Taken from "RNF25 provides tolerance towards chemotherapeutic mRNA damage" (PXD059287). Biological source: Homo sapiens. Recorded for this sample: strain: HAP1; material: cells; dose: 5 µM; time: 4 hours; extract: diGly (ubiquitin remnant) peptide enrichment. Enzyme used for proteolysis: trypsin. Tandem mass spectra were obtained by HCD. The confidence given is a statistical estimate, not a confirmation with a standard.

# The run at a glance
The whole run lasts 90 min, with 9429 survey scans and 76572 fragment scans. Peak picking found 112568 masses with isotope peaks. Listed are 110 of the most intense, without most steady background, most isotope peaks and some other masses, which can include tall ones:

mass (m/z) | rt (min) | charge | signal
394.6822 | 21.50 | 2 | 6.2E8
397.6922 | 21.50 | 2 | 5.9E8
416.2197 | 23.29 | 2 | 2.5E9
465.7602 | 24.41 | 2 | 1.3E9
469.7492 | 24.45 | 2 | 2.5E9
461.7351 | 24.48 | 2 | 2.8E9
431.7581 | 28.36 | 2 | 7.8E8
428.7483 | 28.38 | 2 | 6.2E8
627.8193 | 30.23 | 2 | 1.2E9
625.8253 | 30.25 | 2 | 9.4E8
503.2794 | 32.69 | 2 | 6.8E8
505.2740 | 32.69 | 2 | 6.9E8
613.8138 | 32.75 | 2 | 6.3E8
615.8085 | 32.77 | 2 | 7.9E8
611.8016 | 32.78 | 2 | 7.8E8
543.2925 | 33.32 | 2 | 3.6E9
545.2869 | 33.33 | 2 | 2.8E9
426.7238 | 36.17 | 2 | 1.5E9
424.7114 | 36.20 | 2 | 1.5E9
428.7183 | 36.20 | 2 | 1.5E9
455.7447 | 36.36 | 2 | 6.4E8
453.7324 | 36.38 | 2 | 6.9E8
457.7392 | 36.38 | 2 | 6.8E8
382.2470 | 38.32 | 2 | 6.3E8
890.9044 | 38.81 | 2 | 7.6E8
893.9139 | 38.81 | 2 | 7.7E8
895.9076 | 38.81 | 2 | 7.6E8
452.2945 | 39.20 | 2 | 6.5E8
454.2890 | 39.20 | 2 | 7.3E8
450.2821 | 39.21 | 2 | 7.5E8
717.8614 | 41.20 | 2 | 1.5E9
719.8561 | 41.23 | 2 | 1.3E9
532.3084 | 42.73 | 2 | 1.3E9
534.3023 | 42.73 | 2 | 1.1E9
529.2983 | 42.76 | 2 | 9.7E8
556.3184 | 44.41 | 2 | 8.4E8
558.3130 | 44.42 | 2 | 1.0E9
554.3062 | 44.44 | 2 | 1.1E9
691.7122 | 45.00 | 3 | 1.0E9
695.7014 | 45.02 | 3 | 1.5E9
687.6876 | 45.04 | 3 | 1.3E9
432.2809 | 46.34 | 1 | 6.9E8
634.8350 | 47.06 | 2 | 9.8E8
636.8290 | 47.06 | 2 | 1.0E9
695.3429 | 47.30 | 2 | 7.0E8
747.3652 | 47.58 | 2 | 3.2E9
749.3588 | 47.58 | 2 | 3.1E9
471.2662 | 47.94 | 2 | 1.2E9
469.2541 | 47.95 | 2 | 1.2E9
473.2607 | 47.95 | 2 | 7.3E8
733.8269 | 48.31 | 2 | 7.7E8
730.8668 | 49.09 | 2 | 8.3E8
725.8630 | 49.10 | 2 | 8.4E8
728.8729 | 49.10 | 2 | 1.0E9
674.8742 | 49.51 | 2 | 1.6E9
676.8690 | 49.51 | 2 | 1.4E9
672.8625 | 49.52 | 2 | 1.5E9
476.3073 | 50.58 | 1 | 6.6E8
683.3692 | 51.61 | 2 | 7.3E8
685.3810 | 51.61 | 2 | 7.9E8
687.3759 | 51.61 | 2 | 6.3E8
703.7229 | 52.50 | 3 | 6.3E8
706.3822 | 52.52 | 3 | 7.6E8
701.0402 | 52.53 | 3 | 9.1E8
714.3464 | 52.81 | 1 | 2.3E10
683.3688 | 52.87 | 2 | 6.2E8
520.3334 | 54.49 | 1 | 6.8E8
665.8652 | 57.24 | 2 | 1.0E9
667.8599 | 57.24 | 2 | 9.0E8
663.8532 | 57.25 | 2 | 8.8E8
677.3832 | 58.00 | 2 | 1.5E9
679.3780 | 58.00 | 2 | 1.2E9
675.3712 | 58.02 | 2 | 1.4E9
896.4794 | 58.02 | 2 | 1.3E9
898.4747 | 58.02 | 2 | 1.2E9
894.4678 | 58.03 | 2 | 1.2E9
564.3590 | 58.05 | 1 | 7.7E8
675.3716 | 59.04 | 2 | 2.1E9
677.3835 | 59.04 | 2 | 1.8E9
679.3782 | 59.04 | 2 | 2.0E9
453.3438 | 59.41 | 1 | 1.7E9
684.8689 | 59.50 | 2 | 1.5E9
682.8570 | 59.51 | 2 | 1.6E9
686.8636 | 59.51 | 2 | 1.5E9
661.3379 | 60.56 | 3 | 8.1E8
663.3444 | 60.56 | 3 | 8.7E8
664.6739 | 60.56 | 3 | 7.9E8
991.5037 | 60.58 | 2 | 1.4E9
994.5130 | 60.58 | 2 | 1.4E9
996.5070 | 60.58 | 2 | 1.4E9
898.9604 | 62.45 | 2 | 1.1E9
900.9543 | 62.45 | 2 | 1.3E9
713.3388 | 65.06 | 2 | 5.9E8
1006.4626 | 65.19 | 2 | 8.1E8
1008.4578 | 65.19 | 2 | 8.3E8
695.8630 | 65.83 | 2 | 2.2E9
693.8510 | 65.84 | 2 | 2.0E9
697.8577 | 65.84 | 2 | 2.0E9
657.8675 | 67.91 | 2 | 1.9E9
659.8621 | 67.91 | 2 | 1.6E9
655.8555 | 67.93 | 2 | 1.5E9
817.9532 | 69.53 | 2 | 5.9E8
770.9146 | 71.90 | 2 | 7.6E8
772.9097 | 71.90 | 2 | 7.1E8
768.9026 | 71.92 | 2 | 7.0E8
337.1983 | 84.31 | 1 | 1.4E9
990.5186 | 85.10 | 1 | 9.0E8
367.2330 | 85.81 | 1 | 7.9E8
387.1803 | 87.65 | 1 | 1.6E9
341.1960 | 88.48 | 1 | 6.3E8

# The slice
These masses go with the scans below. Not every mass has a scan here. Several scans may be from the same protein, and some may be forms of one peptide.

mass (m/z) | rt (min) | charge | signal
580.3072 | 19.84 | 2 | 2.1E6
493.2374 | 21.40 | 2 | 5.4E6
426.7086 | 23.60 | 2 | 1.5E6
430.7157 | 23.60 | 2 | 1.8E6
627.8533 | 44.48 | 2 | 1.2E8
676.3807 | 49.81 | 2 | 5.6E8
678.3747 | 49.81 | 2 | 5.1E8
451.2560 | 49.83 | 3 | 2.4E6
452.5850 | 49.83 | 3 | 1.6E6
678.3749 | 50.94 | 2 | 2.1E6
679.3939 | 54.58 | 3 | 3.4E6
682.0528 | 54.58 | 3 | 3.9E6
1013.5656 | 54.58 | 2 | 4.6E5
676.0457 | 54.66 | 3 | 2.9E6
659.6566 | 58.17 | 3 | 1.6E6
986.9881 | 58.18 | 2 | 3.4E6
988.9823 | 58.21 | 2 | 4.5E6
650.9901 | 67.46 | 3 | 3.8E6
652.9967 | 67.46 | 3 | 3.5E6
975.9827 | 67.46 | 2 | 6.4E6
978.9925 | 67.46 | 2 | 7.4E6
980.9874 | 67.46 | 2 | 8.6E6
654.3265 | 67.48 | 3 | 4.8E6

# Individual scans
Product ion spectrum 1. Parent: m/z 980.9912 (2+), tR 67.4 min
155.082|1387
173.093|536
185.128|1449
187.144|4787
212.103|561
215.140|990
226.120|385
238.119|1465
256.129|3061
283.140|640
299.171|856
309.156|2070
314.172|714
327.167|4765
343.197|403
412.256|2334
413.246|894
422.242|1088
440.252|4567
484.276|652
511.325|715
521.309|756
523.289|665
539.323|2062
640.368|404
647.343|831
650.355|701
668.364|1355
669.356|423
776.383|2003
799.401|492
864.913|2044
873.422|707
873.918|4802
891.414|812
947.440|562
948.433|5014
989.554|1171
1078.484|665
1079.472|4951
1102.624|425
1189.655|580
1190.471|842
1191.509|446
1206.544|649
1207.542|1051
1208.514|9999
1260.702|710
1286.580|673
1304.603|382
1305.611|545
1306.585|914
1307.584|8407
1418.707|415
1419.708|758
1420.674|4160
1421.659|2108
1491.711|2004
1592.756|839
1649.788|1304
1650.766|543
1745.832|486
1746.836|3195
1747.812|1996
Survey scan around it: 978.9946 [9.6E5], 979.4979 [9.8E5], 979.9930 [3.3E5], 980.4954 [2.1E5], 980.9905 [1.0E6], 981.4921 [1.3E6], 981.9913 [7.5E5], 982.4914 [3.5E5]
Peak identities:
- y1, 185.128
- y2, 314.172
- y3, 413.246
- y4, 484.276
- y5, 647.343
- y6, 776.383
- y7, 891.414
- y8, 948.433
- y9, 1079.472
- y10, 1208.514
- y11, 1307.584
- y12, 1420.674
- y13, 1491.711
- y14, 1592.756
- y15, 1649.788
- y16, 1746.836
- y16^2+, 873.918
- b2, 215.140
- y16-H2O^2+, 864.913
- b6-H2O, 523.289
- a2, 187.144
- PG internal, 155.082
- TA internal, 173.093
- PGT-H2O internal, 238.119
- PGT internal, 256.129
- PGTA internal, 327.167
- GTAL internal, 343.197
- PGTAL internal, 440.252
- PGTALV internal, 539.323
Assignment: TIPGTALVEMGDEYAVER(+10.01) (probable, 90%)

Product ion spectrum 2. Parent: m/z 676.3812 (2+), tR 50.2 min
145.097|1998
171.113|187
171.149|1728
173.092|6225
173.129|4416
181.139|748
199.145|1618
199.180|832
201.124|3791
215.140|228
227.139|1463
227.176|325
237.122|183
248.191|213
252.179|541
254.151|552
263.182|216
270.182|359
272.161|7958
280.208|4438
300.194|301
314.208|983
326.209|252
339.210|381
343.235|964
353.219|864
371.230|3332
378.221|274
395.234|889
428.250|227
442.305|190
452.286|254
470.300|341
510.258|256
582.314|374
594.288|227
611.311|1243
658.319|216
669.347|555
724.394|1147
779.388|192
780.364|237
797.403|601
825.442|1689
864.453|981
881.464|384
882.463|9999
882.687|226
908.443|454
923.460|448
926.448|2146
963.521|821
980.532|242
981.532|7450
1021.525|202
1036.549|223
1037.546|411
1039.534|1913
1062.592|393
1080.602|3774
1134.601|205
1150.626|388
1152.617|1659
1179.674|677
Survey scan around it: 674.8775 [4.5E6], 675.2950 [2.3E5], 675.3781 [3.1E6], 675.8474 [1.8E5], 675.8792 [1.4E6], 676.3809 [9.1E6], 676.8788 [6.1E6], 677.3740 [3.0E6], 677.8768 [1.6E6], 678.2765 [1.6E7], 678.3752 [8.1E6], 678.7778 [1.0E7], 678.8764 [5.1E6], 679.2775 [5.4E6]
Peak identities:
- y1, 181.139
- y2, 280.208
- y3, 395.234
- y4, 510.258
- y5, 611.311
- y6, 724.394
- y7, 825.442
- y8, 882.463
- y9, 981.532
- y10, 1080.602
- y11, 1179.674
- b2, 173.092
- b3, 272.161
- b4, 371.230
- b5, 470.300
- y2-NH3, 263.182
- y5-NH3, 594.288
- y8-H2O, 864.453
- y9-H2O, 963.521
- y10-H2O, 1062.592
- b3-H2O, 254.151
- b4-H2O, 353.219
- b5-H2O, 452.286
- a2, 145.097
- a4, 343.235
- a5, 442.305
- AV internal, 171.113
- VV-CO internal, 171.149
- VV internal, 199.145
- TI internal, 215.140
- AVV internal, 270.182
Assignment: TAVVVGTITDDVR(+6.02) (confident, 99%)

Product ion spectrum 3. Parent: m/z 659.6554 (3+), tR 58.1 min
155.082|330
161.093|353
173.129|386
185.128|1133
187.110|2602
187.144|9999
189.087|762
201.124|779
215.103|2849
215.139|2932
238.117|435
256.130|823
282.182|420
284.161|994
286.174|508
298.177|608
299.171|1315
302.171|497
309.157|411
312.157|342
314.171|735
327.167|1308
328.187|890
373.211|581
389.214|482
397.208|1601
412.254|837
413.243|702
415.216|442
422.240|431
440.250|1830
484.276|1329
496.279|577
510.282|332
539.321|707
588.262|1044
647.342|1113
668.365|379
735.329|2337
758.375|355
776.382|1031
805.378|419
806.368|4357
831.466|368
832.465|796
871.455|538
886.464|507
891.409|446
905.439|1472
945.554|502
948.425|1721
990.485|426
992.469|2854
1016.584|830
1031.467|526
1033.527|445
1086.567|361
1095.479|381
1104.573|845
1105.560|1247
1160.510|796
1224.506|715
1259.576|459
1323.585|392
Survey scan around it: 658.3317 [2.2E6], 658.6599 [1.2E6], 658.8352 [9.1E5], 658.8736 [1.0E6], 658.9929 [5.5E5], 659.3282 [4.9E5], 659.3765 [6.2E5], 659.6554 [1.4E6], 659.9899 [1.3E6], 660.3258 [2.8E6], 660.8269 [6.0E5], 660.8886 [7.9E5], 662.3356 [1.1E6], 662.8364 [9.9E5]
Relative to scan 1, the neutral mass is about 15.98 Da heavier. Shared peaks include that scan's y1, y2, y3, y4, y5, y6, y7 and y8. Moved by the same mass: that scan's y10 to 1224.506, y11 to 1323.585.
Peak identities:
- y1, 185.128
- y2, 314.171
- y3, 413.243
- y4, 484.276
- y5, 647.342
- y6, 776.382
- y7, 891.409
- y8, 948.425
- y9, 1095.479
- y10, 1224.506
- y11, 1323.585
- b2, 215.139
- b11, 1086.567
- y6-H2O, 758.375
- y9-CH4SO, 1031.467
- y10-CH4SO, 1160.510
- y11-CH4SO, 1259.576
- a2, 187.144
- PGT-H2O internal, 238.117
- PGT internal, 256.130
- TAL internal, 286.174
- PGTA internal, 327.167
- PGTAL internal, 440.250
- PGTALV internal, 539.321
Assignment: TIPGTALVEM(+15.99)GDEYAVER(+10.01) (probable, 95%)

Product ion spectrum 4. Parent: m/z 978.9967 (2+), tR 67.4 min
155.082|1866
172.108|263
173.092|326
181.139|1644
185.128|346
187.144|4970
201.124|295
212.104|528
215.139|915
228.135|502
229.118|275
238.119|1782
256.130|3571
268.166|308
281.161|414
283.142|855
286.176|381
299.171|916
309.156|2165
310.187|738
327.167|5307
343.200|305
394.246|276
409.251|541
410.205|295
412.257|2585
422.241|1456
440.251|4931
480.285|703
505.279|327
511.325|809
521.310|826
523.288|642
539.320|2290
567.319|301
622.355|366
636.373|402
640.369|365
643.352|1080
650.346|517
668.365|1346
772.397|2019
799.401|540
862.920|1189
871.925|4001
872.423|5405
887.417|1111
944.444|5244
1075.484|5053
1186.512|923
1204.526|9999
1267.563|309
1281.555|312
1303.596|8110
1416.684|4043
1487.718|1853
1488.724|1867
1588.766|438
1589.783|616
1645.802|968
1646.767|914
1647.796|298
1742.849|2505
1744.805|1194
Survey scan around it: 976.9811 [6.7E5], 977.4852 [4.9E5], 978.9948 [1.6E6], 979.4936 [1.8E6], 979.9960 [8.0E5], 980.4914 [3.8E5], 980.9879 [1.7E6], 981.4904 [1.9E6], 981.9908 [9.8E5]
Against scan 1, this peptide measures about 3.99 Da lighter. Shared peaks include scan 1's b2. Shifted by that mass: that scan's y1 to 181.139, y3 to 409.251, y4 to 480.285, y5 to 643.352, y6 to 772.397.
Peak identities:
- y1, 181.139
- y3, 409.251
- y4, 480.285
- y5, 643.352
- y6, 772.397
- y7, 887.417
- y8, 944.444
- y9, 1075.484
- y10, 1204.526
- y11, 1303.596
- y12, 1416.684
- y13, 1487.718
- y14, 1588.766
- y16, 1742.849
- y16^2+, 871.925
- b2, 215.139
- b16, 1647.796
- y10-H2O, 1186.512
- y16-H2O^2+, 862.920
- b6-H2O, 523.288
- b7-H2O, 636.373
- a2, 187.144
- PG internal, 155.082
- TA internal, 173.092
- AL internal, 185.128
- VE-CO internal, 201.124
- VE internal, 229.118
- PGT-H2O internal, 238.119
- PGT internal, 256.130
- IPG internal, 268.166
- TAL internal, 286.176
- PGTA internal, 327.167
- GTAL internal, 343.200
- PGTAL internal, 440.251
- PGTALV internal, 539.320
- y16^2+ 13C, 872.423
- y13 13C, 1488.724
Assignment: TIPGTALVEMGDEYAVER(+6.02) (probable, 90%)

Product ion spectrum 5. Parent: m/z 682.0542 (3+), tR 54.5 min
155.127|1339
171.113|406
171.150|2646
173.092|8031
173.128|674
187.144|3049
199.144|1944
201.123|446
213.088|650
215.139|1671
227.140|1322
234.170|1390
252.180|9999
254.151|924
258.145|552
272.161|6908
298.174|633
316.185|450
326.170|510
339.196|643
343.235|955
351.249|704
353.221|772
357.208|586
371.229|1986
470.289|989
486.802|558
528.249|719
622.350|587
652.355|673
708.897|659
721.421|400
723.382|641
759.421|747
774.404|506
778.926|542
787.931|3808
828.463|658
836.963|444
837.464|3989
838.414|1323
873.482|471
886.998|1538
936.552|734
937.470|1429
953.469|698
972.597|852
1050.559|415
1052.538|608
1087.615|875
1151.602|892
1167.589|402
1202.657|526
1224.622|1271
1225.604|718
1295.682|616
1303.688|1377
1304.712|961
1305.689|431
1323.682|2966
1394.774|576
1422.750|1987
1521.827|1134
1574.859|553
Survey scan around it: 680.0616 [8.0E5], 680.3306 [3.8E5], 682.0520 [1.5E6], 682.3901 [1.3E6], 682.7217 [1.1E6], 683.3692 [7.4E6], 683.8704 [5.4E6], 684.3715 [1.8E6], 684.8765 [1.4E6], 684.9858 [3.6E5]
Relative to scan 2, this peptide measures about 692.39 Da heavier. Recurring here: scan 2's b2, b3 and b4. Shifted by that mass: scan 2's y2 to 972.597 (y8 here), y3 to 1087.615 (y9 here), y4 to 1202.657 (y10 here), y5 to 1303.688 (y11 here), y8 to 1574.859 (y14 here).
Peak identities:
- y1, 155.127
- y2, 252.180
- y3, 351.249
- y8, 972.597
- y8^2+, 486.802
- y9, 1087.615
- y10, 1202.657
- y11, 1303.688
- y11^2+, 652.355
- y12^2+, 708.897
- y13^2+, 759.421
- y14, 1574.859
- y14^2+, 787.931
- y15^2+, 837.464
- y16^2+, 886.998
- b2, 173.092
- b3, 272.161
- b4, 371.229
- y2-H2O, 234.170
- y14-H2O^2+, 778.926
- y15-H2O^2+, 828.463
- b3-H2O, 254.151
- b4-H2O, 353.221
- a4, 343.235
- AV internal, 171.113
- VV-CO internal, 171.150
- TI-CO internal, 187.144
- VV internal, 199.144
- TI internal, 215.139
- VGT internal, 258.145
- TIT-H2O internal, 298.174
- TIT internal, 316.185
- EVP internal, 326.170
Assignment: TAVVVGTITDDVR(+10.01)VQEVPK(+8.01) (confident, 99%)

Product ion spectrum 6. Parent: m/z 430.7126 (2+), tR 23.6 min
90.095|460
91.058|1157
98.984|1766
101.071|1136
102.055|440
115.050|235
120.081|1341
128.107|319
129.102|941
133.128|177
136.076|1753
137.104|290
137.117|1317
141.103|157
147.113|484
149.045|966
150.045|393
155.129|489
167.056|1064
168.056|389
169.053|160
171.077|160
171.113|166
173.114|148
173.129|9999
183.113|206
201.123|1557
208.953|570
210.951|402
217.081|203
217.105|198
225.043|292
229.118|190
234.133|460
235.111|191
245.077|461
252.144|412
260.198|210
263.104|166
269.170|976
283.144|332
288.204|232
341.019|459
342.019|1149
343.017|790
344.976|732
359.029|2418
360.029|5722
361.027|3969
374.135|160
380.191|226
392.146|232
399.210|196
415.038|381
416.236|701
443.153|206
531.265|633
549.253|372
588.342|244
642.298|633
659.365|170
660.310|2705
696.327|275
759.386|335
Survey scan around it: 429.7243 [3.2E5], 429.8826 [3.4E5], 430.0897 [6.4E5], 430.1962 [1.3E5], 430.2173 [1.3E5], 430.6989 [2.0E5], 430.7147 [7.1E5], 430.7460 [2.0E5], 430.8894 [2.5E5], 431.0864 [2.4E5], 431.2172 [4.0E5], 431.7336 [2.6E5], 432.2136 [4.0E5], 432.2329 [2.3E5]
Peak identities:
- y1, 155.129
- y2, 269.170
- y3, 416.236
- y4, 531.265
- y5, 660.310
- y6, 759.386
- y6^2+, 380.191
- b2, 201.123
- y1-H2O, 137.117
- y2-NH3, 252.144
- y3-NH3, 399.210
- y5-H2O, 642.298
- b2-H2O, 183.113
- a2, 173.129
- EDF-H2O internal, 374.135
- EDF internal, 392.146
- immonium E, 102.055
- immonium F, 120.081
Assignment: TVEDFNK(+8.01) (probable, 90%)

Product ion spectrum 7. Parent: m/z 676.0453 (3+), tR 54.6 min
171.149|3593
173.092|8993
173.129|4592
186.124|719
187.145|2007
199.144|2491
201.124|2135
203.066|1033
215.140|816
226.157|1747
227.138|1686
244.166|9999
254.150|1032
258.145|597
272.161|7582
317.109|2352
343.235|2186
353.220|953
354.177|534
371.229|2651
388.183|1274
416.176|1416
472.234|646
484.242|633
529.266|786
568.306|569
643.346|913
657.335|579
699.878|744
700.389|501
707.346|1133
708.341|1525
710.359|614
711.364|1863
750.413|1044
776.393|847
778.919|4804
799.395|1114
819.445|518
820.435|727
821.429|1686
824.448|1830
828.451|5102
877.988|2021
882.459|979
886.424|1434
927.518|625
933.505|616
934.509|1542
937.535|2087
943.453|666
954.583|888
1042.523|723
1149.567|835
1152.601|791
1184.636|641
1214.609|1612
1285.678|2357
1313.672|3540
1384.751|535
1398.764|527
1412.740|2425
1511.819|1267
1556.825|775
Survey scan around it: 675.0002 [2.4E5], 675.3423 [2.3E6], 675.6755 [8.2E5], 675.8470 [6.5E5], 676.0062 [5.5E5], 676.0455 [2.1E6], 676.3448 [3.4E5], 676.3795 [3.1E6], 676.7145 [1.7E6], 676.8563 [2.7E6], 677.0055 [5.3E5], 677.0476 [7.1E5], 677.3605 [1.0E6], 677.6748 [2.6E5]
Relative to scan 5, this peptide measures about 18.03 Da lighter. Shared peaks include scan 5's b2, b3 and b4. Shifted by that mass, divided by the ion's charge: scan 5's y8 to 954.583, y10 to 1184.636, y11 to 1285.678, y11^2+ to 643.346, y12^2+ to 699.878.
Peak identities:
- y2, 244.166
- y3, 343.235
- y8, 954.583
- y10, 1184.636
- y11, 1285.678
- y11^2+, 643.346
- y12, 1398.764
- y12^2+, 699.878
- y13^2+, 750.413
- y14, 1556.825
- y14^2+, 778.919
- y15^2+, 828.451
- y16^2+, 877.988
- y17^2+, 927.518
- b2, 173.092
- b3, 272.161
- b4, 371.229
- y2-H2O, 226.157
- y2-NH3, 227.138
- y15-H2O^2+, 819.445
- b3-H2O, 254.150
- b4-H2O, 353.220
- VV-CO internal, 171.149
- TI-CO internal, 187.145
- VV internal, 199.144
- TI internal, 215.140
- VGT internal, 258.145
Assignment: TAVVVGTITDDVRVQEVPK (confident, 99%)
Likely also present: SDNVLLGMEGSVK/2 at m/z 674.84, with b2 203.066, b3 317.109, b4 416.176, b5 529.266, y7 707.346, y9 933.505

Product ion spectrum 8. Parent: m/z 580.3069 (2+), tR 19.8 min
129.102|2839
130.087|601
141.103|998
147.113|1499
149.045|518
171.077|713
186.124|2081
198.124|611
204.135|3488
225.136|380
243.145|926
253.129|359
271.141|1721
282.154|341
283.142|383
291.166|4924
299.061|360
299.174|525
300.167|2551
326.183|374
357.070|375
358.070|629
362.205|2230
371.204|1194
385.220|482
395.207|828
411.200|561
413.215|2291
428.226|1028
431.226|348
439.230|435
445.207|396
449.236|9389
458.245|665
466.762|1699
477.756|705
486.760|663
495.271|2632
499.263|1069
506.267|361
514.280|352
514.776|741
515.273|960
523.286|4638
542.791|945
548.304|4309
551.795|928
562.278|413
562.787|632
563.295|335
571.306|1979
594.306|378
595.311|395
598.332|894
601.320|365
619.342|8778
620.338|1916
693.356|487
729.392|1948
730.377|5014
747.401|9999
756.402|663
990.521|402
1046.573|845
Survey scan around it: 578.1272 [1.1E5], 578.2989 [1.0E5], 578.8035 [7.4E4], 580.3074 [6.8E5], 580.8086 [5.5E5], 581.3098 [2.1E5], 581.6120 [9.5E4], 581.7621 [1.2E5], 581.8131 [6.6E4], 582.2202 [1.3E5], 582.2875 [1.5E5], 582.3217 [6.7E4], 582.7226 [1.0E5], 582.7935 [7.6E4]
Peak identities:
- y1, 147.113
- y2, 204.135
- y3, 291.166
- y4, 362.205
- y5, 449.236
- y6, 548.304
- y7, 619.342
- y8, 747.401
- y9^2+, 495.271
- b2, 171.077
- b3, 413.215
- y1-H2O, 129.102
- y1-NH3, 130.087
- y2-H2O, 186.124
- y5-H2O, 431.226
- y8-H2O, 729.392
- y8-NH3, 730.377
- y9-NH3^2+, 486.760
- y10-H2O^2+, 514.776
- y10-NH3^2+, 515.273
- b3-H2O, 395.207
- b5-H2O, 594.306
- a3, 385.220
- precursor-H2O^2+, 571.306
- QAV internal, 299.174
- GK(+114.04) internal, 300.167
- K(+114.04)Q internal, 371.204
- GK(+114.04)Q internal, 428.226
- GK(+114.04)QA internal, 499.263
Assignment: (+42.01)-AGK(+114.04)QAVSASGK (confident, 99%)

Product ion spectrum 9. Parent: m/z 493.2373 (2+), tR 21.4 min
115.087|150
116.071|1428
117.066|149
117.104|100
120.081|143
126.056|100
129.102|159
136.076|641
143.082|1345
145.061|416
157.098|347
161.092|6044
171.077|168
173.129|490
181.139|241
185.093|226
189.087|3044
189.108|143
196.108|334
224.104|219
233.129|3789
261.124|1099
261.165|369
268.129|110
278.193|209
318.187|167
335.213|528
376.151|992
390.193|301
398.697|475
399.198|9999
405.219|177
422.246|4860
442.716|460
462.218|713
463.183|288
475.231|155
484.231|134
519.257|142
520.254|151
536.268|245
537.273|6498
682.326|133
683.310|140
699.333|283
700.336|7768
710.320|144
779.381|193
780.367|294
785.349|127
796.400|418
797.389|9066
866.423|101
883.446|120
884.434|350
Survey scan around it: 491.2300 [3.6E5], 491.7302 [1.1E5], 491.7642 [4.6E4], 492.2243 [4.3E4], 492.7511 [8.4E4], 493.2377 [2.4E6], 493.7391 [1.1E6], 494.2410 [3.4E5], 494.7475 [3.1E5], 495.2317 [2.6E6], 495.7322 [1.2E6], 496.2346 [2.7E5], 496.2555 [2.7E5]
Peak identities:
- y1, 181.139
- y2, 278.193
- y3, 335.213
- y4, 422.246
- y5, 537.273
- y6, 700.336
- y7, 797.389
- y7^2+, 399.198
- y8^2+, 442.716
- b2, 189.087
- y2-NH3, 261.165
- y3-NH3, 318.187
- y4-NH3, 405.219
- y5-H2O, 519.257
- y6-H2O, 682.326
- y6-NH3, 683.310
- y7-H2O, 779.381
- y7-NH3, 780.367
- y7-H2O^2+, 390.193
- b2-H2O, 171.077
- b3-H2O, 268.129
- a2, 161.092
- precursor-H2O^2+, 484.231
- SG-CO internal, 117.066
- SG internal, 145.061
- SP-CO internal, 157.098
- SP internal, 185.093
- PY-CO internal, 233.129
- PY internal, 261.124
- PYD internal, 376.151
- SPYD internal, 463.183
- immonium Y, 136.076
Assignment: TSPYDSGPR(+6.02) (confident, 99%)

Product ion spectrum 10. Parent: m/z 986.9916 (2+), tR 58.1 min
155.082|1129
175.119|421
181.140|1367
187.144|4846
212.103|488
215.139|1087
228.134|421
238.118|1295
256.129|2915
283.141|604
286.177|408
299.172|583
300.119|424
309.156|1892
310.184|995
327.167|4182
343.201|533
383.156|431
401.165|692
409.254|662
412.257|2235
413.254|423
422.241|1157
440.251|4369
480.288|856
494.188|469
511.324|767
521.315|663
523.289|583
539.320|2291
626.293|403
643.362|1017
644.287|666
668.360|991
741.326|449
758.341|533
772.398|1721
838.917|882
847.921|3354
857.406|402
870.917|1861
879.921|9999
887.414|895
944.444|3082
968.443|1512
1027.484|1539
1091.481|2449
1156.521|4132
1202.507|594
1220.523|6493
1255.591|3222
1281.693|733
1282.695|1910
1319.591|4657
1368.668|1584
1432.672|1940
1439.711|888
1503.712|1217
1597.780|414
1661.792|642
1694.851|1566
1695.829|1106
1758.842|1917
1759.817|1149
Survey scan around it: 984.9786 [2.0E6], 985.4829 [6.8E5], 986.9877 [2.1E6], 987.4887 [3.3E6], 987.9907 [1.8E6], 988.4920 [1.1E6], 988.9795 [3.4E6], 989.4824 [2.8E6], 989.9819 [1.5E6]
Compared with scan 4, this peptide measures about 15.99 Da heavier. Recurring here: that scan's b2, y1, y3, y4, y6 and y8. Moved by the same mass: scan 4's y9 to 1091.481, y10 to 1220.523, y11 to 1319.591, y12 to 1432.672, y13 to 1503.712.
Peak identities:
- y1, 181.140
- y2, 310.184
- y3, 409.254
- y4, 480.288
- y6, 772.398
- y8, 944.444
- y9, 1091.481
- y10, 1220.523
- y11, 1319.591
- y12, 1432.672
- y13, 1503.712
- y15, 1661.792
- y16, 1758.842
- y16^2+, 879.921
- b2, 215.139
- y9-CH4SO, 1027.484
- y10-CH4SO, 1156.521
- y10-H2O, 1202.507
- y11-CH4SO, 1255.591
- y13-CH4SO, 1439.711
- y15-CH4SO, 1597.780
- y16-CH4SO^2+, 847.921
- y16-H2O^2+, 870.917
- b6-H2O, 523.289
- a2, 187.144
- PG internal, 155.082
- PGT-H2O internal, 238.118
- PGT internal, 256.129
- TAL internal, 286.177
- PGTA internal, 327.167
- GTAL internal, 343.201
- PGTAL internal, 440.251
- PGTALV internal, 539.320
Assignment: TIPGTALVEM(+15.99)GDEYAVER(+6.02) (confident, 99%)

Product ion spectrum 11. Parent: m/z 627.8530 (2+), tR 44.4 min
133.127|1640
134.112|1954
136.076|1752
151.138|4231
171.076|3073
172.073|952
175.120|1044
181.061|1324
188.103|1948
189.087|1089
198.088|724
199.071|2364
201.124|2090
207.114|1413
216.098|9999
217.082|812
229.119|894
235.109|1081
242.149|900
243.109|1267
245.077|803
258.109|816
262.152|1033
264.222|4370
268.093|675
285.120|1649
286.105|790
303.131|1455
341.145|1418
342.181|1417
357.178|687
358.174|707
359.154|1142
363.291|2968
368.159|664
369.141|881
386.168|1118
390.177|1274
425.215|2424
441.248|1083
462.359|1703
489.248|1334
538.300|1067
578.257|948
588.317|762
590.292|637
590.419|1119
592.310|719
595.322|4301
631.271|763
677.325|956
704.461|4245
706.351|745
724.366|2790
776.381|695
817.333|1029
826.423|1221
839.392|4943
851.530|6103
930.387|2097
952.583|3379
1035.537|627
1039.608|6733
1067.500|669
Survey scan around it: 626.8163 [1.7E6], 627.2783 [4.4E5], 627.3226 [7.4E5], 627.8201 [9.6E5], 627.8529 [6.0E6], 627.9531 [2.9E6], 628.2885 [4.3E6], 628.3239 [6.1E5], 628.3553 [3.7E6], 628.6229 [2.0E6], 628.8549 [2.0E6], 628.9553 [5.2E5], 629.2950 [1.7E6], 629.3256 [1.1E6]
Peak identities:
- y1, 151.138
- y2, 264.222
- y3, 363.291
- y4, 462.359
- y5, 590.419
- y6, 704.461
- y7, 851.530
- y8, 952.583
- y9, 1039.608
- b2, 216.098
- b3, 303.131
- y1-H2O, 133.127
- y1-NH3, 134.112
- b2-H2O, 198.088
- b2-NH3, 199.071
- b3-H2O, 285.120
- b3-NH3, 286.105
- b4-H2O, 386.168
- a2, 188.103
- ST-H2O internal, 171.076
- ST internal, 189.087
- NQ internal, 243.109
- NQV internal, 342.181
- FNQ internal, 390.177
- NQVV internal, 441.248
- FNQV internal, 489.248
Assignment: TNSTFNQVVLK(+4.03) (confident, 99%)

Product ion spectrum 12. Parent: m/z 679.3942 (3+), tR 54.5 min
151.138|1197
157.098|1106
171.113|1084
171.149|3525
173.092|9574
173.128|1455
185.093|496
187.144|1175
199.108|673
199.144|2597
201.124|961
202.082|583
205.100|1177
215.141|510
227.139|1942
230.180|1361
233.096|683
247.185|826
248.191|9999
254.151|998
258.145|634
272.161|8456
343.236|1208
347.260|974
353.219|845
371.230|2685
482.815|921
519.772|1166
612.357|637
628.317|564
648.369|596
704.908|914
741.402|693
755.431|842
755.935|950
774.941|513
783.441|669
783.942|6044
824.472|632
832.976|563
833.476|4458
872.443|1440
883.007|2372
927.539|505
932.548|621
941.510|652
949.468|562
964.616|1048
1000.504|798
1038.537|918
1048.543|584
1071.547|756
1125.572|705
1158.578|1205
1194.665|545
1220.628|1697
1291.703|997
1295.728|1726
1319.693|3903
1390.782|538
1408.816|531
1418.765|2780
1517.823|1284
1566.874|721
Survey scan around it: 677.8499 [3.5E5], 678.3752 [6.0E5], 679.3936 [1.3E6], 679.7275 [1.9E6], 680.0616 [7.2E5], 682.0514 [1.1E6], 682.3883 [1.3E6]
Relative to scan 7, this peptide measures about 10.05 Da heavier. Recurring here: scan 7's b2, b3 and b4. Shifted by that mass, divided by the ion's charge: that scan's y8 to 964.616, y10 to 1194.665, y11 to 1295.728, y11^2+ to 648.369, y12 to 1408.816.
Peak identities:
- y1, 151.138
- y2, 248.191
- y3, 347.260
- y8, 964.616
- y8^2+, 482.815
- y10, 1194.665
- y11, 1295.728
- y11^2+, 648.369
- y12, 1408.816
- y12^2+, 704.908
- y13^2+, 755.431
- y14, 1566.874
- y14^2+, 783.942
- y15^2+, 833.476
- y16^2+, 883.007
- y17^2+, 932.548
- b2, 173.092
- b3, 272.161
- b4, 371.230
- y2-H2O, 230.180
- y12-H2O, 1390.782
- y14-H2O^2+, 774.941
- b3-H2O, 254.151
- b4-H2O, 353.219
- a4, 343.236
- VG internal, 157.098
- AV internal, 171.113
- VV-CO internal, 171.149
- TI-CO internal, 187.144
- VV internal, 199.144
- TI internal, 215.141
- VGT internal, 258.145
- y13^2+ 13C, 755.935
Assignment: TAVVVGTITDDVR(+6.02)VQEVPK(+4.03) (confident, 99%)

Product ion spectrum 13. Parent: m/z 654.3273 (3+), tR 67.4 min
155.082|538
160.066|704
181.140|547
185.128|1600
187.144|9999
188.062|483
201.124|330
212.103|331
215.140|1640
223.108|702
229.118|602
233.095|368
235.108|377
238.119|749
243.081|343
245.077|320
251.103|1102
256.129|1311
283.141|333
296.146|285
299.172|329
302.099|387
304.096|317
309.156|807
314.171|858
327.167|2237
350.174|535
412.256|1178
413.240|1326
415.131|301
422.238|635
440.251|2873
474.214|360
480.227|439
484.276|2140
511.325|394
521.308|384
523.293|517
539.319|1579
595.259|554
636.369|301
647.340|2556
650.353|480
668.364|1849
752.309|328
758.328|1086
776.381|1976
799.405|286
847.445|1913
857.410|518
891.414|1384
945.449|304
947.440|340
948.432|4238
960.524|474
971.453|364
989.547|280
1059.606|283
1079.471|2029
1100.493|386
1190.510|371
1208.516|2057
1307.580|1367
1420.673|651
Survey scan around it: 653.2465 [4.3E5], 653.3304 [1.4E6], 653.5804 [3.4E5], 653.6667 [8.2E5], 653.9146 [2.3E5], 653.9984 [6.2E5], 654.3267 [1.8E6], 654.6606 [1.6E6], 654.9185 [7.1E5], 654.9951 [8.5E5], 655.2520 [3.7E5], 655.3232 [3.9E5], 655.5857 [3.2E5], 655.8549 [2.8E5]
Same neutral mass as scan 1, at another charge and at about the same time. Shared peaks include scan 1's y5, y6, y7, y8, y9, y10, y11 and y12.
Peak identities:
- y1, 185.128
- y2, 314.171
- y3, 413.240
- y4, 484.276
- y5, 647.340
- y6, 776.381
- y7, 891.414
- y8, 948.432
- y9, 1079.471
- y10, 1208.516
- y11, 1307.580
- y12, 1420.673
- b2, 215.140
- y10-H2O, 1190.510
- b6-H2O, 523.293
- b7-H2O, 636.369
- a2, 187.144
- PG internal, 155.082
- VE-CO internal, 201.124
- VE internal, 229.118
- YA internal, 235.108
- PGT-H2O internal, 238.119
- DE internal, 245.077
- PGT internal, 256.129
- GDE internal, 302.099
- MGD internal, 304.096
- PGTA internal, 327.167
- PGTAL internal, 440.251
- PGTALV internal, 539.319
Assignment: TIPGTALVEMGDEYAVER(+10.01) (probable, 95%)

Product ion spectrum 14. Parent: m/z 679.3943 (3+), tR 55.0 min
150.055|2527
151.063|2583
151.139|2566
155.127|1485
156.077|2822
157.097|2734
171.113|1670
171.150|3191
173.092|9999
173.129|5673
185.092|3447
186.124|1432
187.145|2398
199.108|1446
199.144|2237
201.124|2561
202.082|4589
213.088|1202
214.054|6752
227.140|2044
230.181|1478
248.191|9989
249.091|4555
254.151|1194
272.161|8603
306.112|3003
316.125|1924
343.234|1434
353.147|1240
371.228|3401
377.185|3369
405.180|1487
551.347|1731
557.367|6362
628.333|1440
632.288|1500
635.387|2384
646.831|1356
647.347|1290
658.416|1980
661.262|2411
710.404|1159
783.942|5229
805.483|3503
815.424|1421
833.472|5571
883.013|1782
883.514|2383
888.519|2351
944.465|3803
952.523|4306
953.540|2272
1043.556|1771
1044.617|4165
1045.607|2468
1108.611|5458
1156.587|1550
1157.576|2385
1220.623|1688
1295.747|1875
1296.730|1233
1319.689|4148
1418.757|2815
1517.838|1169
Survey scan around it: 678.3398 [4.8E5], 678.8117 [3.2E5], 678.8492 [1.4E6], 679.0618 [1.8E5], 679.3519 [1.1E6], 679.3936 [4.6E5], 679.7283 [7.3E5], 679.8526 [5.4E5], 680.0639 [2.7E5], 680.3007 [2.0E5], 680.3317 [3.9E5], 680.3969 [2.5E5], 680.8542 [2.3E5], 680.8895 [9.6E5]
Same precursor as scan 12 and at about the same time. Recurring here: scan 12's b2, b3, b4, y1, y2, y14^2+, y15^2+ and y16^2+.
Peak identities:
- y1, 151.139
- y2, 248.191
- y14^2+, 783.942
- y15^2+, 833.472
- y16^2+, 883.013
- b2, 173.092
- b3, 272.161
- b4, 371.228
- y2-H2O, 230.181
- b3-H2O, 254.151
- a4, 343.234
- y16^2+ 13C, 883.514
Assignment: TAVVVGTITDDVR(+6.02)VQEVPK(+4.03) (probable, 90%)

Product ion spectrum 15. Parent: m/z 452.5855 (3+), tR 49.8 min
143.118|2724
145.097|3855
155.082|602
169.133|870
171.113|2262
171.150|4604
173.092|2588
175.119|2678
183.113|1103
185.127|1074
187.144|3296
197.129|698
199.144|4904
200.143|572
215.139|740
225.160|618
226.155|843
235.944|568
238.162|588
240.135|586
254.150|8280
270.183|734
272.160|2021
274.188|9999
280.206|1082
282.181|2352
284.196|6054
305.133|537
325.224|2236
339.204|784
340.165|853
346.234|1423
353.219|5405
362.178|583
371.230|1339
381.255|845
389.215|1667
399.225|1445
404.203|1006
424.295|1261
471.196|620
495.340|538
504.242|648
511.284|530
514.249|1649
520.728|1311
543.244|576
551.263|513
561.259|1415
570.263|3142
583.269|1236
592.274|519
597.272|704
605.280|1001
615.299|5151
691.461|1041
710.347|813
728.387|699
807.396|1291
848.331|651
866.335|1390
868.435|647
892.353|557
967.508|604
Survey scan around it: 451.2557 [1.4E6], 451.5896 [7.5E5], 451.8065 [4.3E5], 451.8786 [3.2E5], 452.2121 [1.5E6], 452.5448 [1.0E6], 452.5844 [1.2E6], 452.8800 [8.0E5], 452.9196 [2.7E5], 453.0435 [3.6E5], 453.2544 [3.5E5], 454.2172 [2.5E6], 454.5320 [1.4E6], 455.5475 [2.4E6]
Compared with scan 2, the neutral mass is about 3.99 Da heavier. Recurring here: that scan's b2, b3 and b4. Moved by the same mass: that scan's y1 to 185.127, y2 to 284.196, y3 to 399.225, y4 to 514.249, y5 to 615.299.
Peak identities:
- y1, 185.127
- y2, 284.196
- y3, 399.225
- y4, 514.249
- y5, 615.299
- y6, 728.387
- b2, 173.092
- b3, 272.160
- b4, 371.230
- y8-H2O, 868.435
- y9-H2O, 967.508
- b2-H2O, 155.082
- b3-H2O, 254.150
- b4-H2O, 353.219
- a2, 145.097
- AVV internal, 270.183
Assignment: TAVVVGTITDDVR(+10.01) (confident, 99%)

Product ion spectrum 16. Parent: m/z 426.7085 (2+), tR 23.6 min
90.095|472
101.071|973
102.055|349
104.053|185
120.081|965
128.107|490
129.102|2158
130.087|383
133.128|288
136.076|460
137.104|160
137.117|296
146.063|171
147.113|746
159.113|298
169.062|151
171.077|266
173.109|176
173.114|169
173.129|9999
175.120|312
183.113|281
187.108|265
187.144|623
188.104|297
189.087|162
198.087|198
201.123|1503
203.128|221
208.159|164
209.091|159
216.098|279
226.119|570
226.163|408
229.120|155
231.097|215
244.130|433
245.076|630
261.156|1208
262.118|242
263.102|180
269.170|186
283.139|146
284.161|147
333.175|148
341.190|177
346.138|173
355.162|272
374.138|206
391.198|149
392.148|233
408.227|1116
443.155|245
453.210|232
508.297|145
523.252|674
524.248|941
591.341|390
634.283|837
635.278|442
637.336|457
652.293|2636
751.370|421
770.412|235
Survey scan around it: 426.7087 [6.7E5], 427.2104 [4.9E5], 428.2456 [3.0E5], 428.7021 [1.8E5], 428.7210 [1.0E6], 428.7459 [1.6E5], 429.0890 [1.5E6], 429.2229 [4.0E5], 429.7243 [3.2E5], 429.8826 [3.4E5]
Compared with scan 6, this peptide measures about 8.01 Da lighter. Recurring here: scan 6's b2. Shifted by that mass: scan 6's y2 to 261.156, y3 to 408.227, y4 to 523.252, y5 to 652.293, y6 to 751.370.
Peak identities:
- y1, 147.113
- y2, 261.156
- y3, 408.227
- y4, 523.252
- y5, 652.293
- y6, 751.370
- b2, 201.123
- y1-H2O, 129.102
- y1-NH3, 130.087
- y2-NH3, 244.130
- y3-NH3, 391.198
- y5-H2O, 634.283
- b2-H2O, 183.113
- a2, 173.129
- VE internal, 229.120
- ED internal, 245.076
- FN internal, 262.118
- DF internal, 263.102
- EDF internal, 392.148
- immonium E, 102.055
- immonium F, 120.081
Assignment: TVEDFNK (confident, 99%)

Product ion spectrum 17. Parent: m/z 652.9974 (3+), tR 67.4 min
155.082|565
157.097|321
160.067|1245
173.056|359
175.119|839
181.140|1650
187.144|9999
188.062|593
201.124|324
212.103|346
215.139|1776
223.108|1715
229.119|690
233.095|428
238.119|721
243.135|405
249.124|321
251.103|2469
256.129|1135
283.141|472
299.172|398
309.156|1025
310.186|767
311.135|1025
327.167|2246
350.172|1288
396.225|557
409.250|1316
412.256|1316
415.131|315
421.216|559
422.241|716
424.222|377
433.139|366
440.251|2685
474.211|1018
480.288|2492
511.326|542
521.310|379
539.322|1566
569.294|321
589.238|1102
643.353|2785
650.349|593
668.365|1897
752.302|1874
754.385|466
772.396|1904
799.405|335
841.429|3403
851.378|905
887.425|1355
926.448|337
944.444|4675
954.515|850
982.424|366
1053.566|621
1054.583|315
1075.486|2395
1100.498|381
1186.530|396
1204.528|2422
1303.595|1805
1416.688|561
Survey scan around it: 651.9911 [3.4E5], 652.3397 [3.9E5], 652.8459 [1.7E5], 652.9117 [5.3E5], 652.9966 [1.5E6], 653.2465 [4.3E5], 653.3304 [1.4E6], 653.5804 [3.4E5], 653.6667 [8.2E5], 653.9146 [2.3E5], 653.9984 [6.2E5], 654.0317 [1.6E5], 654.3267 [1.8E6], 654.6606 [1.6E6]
Same neutral mass as scan 4, in a different charge state and at about the same time. Shared peaks include that scan's y5, y6, y7, y8, y9, y10, y11 and y12.
Peak identities:
- y1, 181.140
- y2, 310.186
- y3, 409.250
- y4, 480.288
- y5, 643.353
- y6, 772.396
- y7, 887.425
- y8, 944.444
- y9, 1075.486
- y10, 1204.528
- y11, 1303.595
- y12, 1416.688
- b2, 215.139
- y6-H2O, 754.385
- y10-H2O, 1186.530
- a2, 187.144
- PG internal, 155.082
- GD internal, 173.056
- VE-CO internal, 201.124
- VE internal, 229.119
- PGT-H2O internal, 238.119
- PGT internal, 256.129
- PGTA internal, 327.167
- EMGD internal, 433.139
- PGTAL internal, 440.251
- PGTALV internal, 539.322
Assignment: TIPGTALVEMGDEYAVER(+6.02) (probable, 95%)

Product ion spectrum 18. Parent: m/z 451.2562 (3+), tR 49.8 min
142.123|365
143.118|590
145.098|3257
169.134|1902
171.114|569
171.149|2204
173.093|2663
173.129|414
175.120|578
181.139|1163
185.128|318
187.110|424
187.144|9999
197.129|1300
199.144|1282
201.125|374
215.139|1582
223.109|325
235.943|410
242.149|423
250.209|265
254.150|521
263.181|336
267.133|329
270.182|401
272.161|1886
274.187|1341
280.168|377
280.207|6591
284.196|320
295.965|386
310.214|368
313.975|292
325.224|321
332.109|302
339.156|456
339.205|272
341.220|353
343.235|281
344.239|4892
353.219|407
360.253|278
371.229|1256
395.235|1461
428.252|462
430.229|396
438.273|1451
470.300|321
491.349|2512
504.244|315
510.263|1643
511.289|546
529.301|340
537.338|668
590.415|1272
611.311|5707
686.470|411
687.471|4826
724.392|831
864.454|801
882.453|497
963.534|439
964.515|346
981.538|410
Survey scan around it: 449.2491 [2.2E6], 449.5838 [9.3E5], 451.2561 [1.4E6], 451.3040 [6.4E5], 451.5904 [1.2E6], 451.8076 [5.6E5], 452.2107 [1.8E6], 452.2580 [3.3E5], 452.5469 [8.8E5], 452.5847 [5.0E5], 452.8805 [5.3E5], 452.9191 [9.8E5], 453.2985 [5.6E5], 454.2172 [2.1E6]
Same neutral mass as scan 2, in a different charge state and at about the same time. Recurring here: that scan's b5, y1, y2, y3, y4, y5, y6 and y9.
Peak identities:
- y1, 181.139
- y2, 280.207
- y3, 395.235
- y4, 510.263
- y5, 611.311
- y6, 724.392
- y9, 981.538
- b2, 173.093
- b3, 272.161
- b4, 371.229
- b5, 470.300
- y2-NH3, 263.181
- y8-H2O, 864.454
- y9-NH3, 964.515
- b3-H2O, 254.150
- b4-H2O, 353.219
- a2, 145.098
- a4, 343.235
- AVV internal, 270.182
- TDD internal, 332.109
Assignment: TAVVVGTITDDVR(+6.02) (confident, 99%)

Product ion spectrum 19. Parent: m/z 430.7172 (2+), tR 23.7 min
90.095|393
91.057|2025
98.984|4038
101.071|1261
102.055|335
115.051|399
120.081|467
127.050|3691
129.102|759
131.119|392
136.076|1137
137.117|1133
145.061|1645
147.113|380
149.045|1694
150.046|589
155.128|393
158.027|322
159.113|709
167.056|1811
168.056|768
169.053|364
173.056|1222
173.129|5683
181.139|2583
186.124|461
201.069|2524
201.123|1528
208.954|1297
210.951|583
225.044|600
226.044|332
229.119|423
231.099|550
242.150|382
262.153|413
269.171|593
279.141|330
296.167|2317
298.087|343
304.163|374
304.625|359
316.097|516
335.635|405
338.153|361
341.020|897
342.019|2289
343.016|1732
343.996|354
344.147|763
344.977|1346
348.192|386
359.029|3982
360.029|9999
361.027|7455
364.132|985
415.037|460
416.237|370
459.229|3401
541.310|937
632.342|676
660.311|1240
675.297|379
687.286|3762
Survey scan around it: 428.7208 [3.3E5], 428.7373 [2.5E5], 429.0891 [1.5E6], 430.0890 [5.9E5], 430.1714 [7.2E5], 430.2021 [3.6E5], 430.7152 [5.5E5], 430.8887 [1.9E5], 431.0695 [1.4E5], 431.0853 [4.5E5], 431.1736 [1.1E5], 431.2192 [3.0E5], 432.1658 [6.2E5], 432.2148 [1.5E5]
Peak identities:
- y1, 155.128
- y2, 269.171
- y3, 416.237
- y5, 660.311
- b2, 201.123
- y1-H2O, 137.117
- a2, 173.129
- immonium E, 102.055
- immonium F, 120.081
Assignment: TVEDFNK(+8.01) (possible, 40%)

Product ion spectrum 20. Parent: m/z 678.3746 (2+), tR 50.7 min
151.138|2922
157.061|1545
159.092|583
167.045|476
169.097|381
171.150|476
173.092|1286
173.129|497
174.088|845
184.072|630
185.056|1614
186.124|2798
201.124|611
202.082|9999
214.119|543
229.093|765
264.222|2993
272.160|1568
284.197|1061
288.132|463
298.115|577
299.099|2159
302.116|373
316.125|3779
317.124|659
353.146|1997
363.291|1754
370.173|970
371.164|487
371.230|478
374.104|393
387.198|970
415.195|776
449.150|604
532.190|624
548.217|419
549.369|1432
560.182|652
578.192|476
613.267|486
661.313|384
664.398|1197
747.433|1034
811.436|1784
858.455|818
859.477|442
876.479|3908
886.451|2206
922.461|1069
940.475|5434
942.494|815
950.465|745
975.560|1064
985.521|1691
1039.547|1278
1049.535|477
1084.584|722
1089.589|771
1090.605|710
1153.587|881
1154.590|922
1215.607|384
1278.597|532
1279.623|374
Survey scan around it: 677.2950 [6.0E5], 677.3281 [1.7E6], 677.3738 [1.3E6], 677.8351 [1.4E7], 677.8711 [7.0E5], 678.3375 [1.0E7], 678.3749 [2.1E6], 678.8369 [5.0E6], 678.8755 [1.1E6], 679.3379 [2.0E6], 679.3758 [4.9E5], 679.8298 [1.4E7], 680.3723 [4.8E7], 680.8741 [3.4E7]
The same neutral mass as scan 15, in a different charge state. Recurring here: that scan's b2, b3, b4 and y2.
Peak identities:
- y2, 284.197
- y8, 886.451
- y9, 985.521
- y10, 1084.584
- b2, 173.092
- b3, 272.160
- b4, 371.230
Assignment: TAVVVGTITDDVR(+10.01) (likely, 65%)

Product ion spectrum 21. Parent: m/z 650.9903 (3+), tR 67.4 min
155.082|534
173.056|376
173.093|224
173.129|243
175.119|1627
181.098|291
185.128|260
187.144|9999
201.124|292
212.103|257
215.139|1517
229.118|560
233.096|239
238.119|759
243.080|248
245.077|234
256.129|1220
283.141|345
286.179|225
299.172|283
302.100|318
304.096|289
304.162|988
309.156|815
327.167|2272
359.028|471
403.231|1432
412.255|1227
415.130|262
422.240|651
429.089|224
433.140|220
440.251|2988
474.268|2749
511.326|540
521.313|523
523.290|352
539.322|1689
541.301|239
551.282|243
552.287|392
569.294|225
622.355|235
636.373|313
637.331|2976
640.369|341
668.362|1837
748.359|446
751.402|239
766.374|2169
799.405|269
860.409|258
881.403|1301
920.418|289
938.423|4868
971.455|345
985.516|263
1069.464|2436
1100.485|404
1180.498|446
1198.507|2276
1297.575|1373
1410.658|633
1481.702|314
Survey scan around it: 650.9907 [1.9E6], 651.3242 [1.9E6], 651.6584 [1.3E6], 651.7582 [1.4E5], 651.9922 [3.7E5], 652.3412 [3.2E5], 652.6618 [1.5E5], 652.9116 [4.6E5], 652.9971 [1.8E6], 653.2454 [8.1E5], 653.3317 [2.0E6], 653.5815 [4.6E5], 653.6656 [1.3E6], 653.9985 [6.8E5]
Compared with scan 17, this peptide measures about 6.02 Da lighter. Recurring here: scan 17's b2. Shifted by that mass: scan 17's y1 to 175.119, y2 to 304.162, y3 to 403.231, y4 to 474.268, y5 to 637.331.
Peak identities:
- y1, 175.119
- y2, 304.162
- y3, 403.231
- y4, 474.268
- y5, 637.331
- y6, 766.374
- y7, 881.403
- y8, 938.423
- y9, 1069.464
- y10, 1198.507
- y11, 1297.575
- y12, 1410.658
- y13, 1481.702
- b2, 215.139
- b6, 541.301
- y6-H2O, 748.359
- y8-H2O, 920.418
- y10-H2O, 1180.498
- b6-H2O, 523.290
- b7-H2O, 636.373
- a2, 187.144
- PG internal, 155.082
- GD internal, 173.056
- TA internal, 173.093
- AL internal, 185.128
- VE-CO internal, 201.124
- VE internal, 229.118
- PGT-H2O internal, 238.119
- DE internal, 245.077
- PGT internal, 256.129
- TAL internal, 286.179
- GDE internal, 302.100
- MGD internal, 304.096
- PGTA internal, 327.167
- EMGD internal, 433.140
- PGTAL internal, 440.251
- PGTALV internal, 539.322
Assignment: TIPGTALVEMGDEYAVER (confident, 99%)

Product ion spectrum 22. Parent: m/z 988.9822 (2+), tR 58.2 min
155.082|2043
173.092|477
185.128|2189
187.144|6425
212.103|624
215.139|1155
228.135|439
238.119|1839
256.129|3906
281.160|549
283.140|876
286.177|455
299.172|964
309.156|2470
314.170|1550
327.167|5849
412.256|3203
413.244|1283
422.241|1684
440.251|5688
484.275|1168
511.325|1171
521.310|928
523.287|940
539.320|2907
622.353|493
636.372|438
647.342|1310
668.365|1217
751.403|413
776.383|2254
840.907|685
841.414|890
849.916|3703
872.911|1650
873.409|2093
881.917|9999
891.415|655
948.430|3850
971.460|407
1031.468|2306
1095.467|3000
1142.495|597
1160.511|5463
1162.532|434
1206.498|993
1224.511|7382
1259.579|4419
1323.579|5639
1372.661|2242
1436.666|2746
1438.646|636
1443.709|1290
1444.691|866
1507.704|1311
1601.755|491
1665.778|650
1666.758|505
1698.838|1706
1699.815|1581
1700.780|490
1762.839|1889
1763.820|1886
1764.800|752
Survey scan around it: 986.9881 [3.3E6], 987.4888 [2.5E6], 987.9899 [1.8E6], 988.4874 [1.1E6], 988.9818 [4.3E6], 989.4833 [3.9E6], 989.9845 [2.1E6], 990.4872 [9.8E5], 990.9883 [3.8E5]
The same neutral mass as scan 3, in a different charge state and at about the same time. Shared peaks include that scan's y4, y5, y6, y7, y8, y9, y10 and y11.
Peak identities:
- y1, 185.128
- y2, 314.170
- y3, 413.244
- y4, 484.275
- y5, 647.342
- y6, 776.383
- y7, 891.415
- y8, 948.430
- y9, 1095.467
- y10, 1224.511
- y11, 1323.579
- y12, 1436.666
- y13, 1507.704
- y15, 1665.778
- y16, 1762.839
- y16^2+, 881.917
- b2, 215.139
- y7-H2O, 873.409
- y9-CH4SO, 1031.468
- y10-CH4SO, 1160.511
- y10-H2O, 1206.498
- y11-CH4SO, 1259.579
- y12-CH4SO, 1372.661
- y13-CH4SO, 1443.709
- y16-CH4SO^2+, 849.916
- y16-H2O^2+, 872.911
- b6-H2O, 523.287
- b7-H2O, 636.372
- a2, 187.144
- PG internal, 155.082
- TA internal, 173.092
- PGT-H2O internal, 238.119
- PGT internal, 256.129
- TAL internal, 286.177
- PGTA internal, 327.167
- PGTAL internal, 440.251
- PGTALV internal, 539.320
Assignment: TIPGTALVEM(+15.99)GDEYAVER(+10.01) (confident, 99%)

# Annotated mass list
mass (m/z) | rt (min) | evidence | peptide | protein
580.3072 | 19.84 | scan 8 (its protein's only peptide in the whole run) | (+42.01)-AGK(+114.04)QAVSASGK | UQCRB (rests on one peptide)
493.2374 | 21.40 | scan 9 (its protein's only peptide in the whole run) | TSPYDSGPR(+6.02) | FAM20B (rests on one peptide)
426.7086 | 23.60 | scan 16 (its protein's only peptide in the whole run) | TVEDFNK | PHF13 (rests on one peptide)
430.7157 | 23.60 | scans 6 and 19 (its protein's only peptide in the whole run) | TVEDFNK(+8.01) | PHF13 (rests on one peptide)
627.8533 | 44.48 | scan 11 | TNSTFNQVVLK(+4.03) | RPL18
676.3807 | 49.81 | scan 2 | TAVVVGTITDDVR(+6.02) | RPL18
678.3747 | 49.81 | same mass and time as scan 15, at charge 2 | TAVVVGTITDDVR(+10.01) | RPL18
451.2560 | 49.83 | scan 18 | TAVVVGTITDDVR(+6.02) | RPL18
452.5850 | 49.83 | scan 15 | TAVVVGTITDDVR(+10.01) | RPL18
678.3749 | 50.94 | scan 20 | TAVVVGTITDDVR(+10.01) (uncertain) | RPL18, if the peptide is right
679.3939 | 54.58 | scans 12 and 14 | TAVVVGTITDDVR(+6.02)VQEVPK(+4.03) | RPL18
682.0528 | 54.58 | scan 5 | TAVVVGTITDDVR(+10.01)VQEVPK(+8.01) | RPL18
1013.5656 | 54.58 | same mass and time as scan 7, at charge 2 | TAVVVGTITDDVRVQEVPK | RPL18
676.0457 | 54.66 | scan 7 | TAVVVGTITDDVRVQEVPK | RPL18
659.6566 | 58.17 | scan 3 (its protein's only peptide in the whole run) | TIPGTALVEM(+15.99)GDEYAVER(+10.01) | HNRNPLL (rests on one peptide)
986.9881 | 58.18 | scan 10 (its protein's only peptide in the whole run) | TIPGTALVEM(+15.99)GDEYAVER(+6.02) | HNRNPLL (rests on one peptide)
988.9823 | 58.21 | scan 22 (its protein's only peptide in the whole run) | TIPGTALVEM(+15.99)GDEYAVER(+10.01) | HNRNPLL (rests on one peptide)
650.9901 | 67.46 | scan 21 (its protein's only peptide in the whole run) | TIPGTALVEMGDEYAVER | HNRNPLL (rests on one peptide)
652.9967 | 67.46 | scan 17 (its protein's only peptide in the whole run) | TIPGTALVEMGDEYAVER(+6.02) | HNRNPLL (rests on one peptide)
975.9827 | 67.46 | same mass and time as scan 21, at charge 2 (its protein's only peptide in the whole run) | TIPGTALVEMGDEYAVER | HNRNPLL (rests on one peptide)
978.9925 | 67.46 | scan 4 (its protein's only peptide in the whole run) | TIPGTALVEMGDEYAVER(+6.02) | HNRNPLL (rests on one peptide)
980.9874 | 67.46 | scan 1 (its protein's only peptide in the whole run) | TIPGTALVEMGDEYAVER(+10.01) | HNRNPLL (rests on one peptide)
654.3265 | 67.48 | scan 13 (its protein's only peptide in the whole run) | TIPGTALVEMGDEYAVER(+10.01) | HNRNPLL (rests on one peptide)

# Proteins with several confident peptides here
- Scans 2, 5, 7, 11, 12, 14, 15 and 18: 3 peptides of Large ribosomal subunit protein eL18 (RPL18, Q07020). These scans cover residues 39-49 and 79-97 of its 188 residues. Scan 20 may belong here too.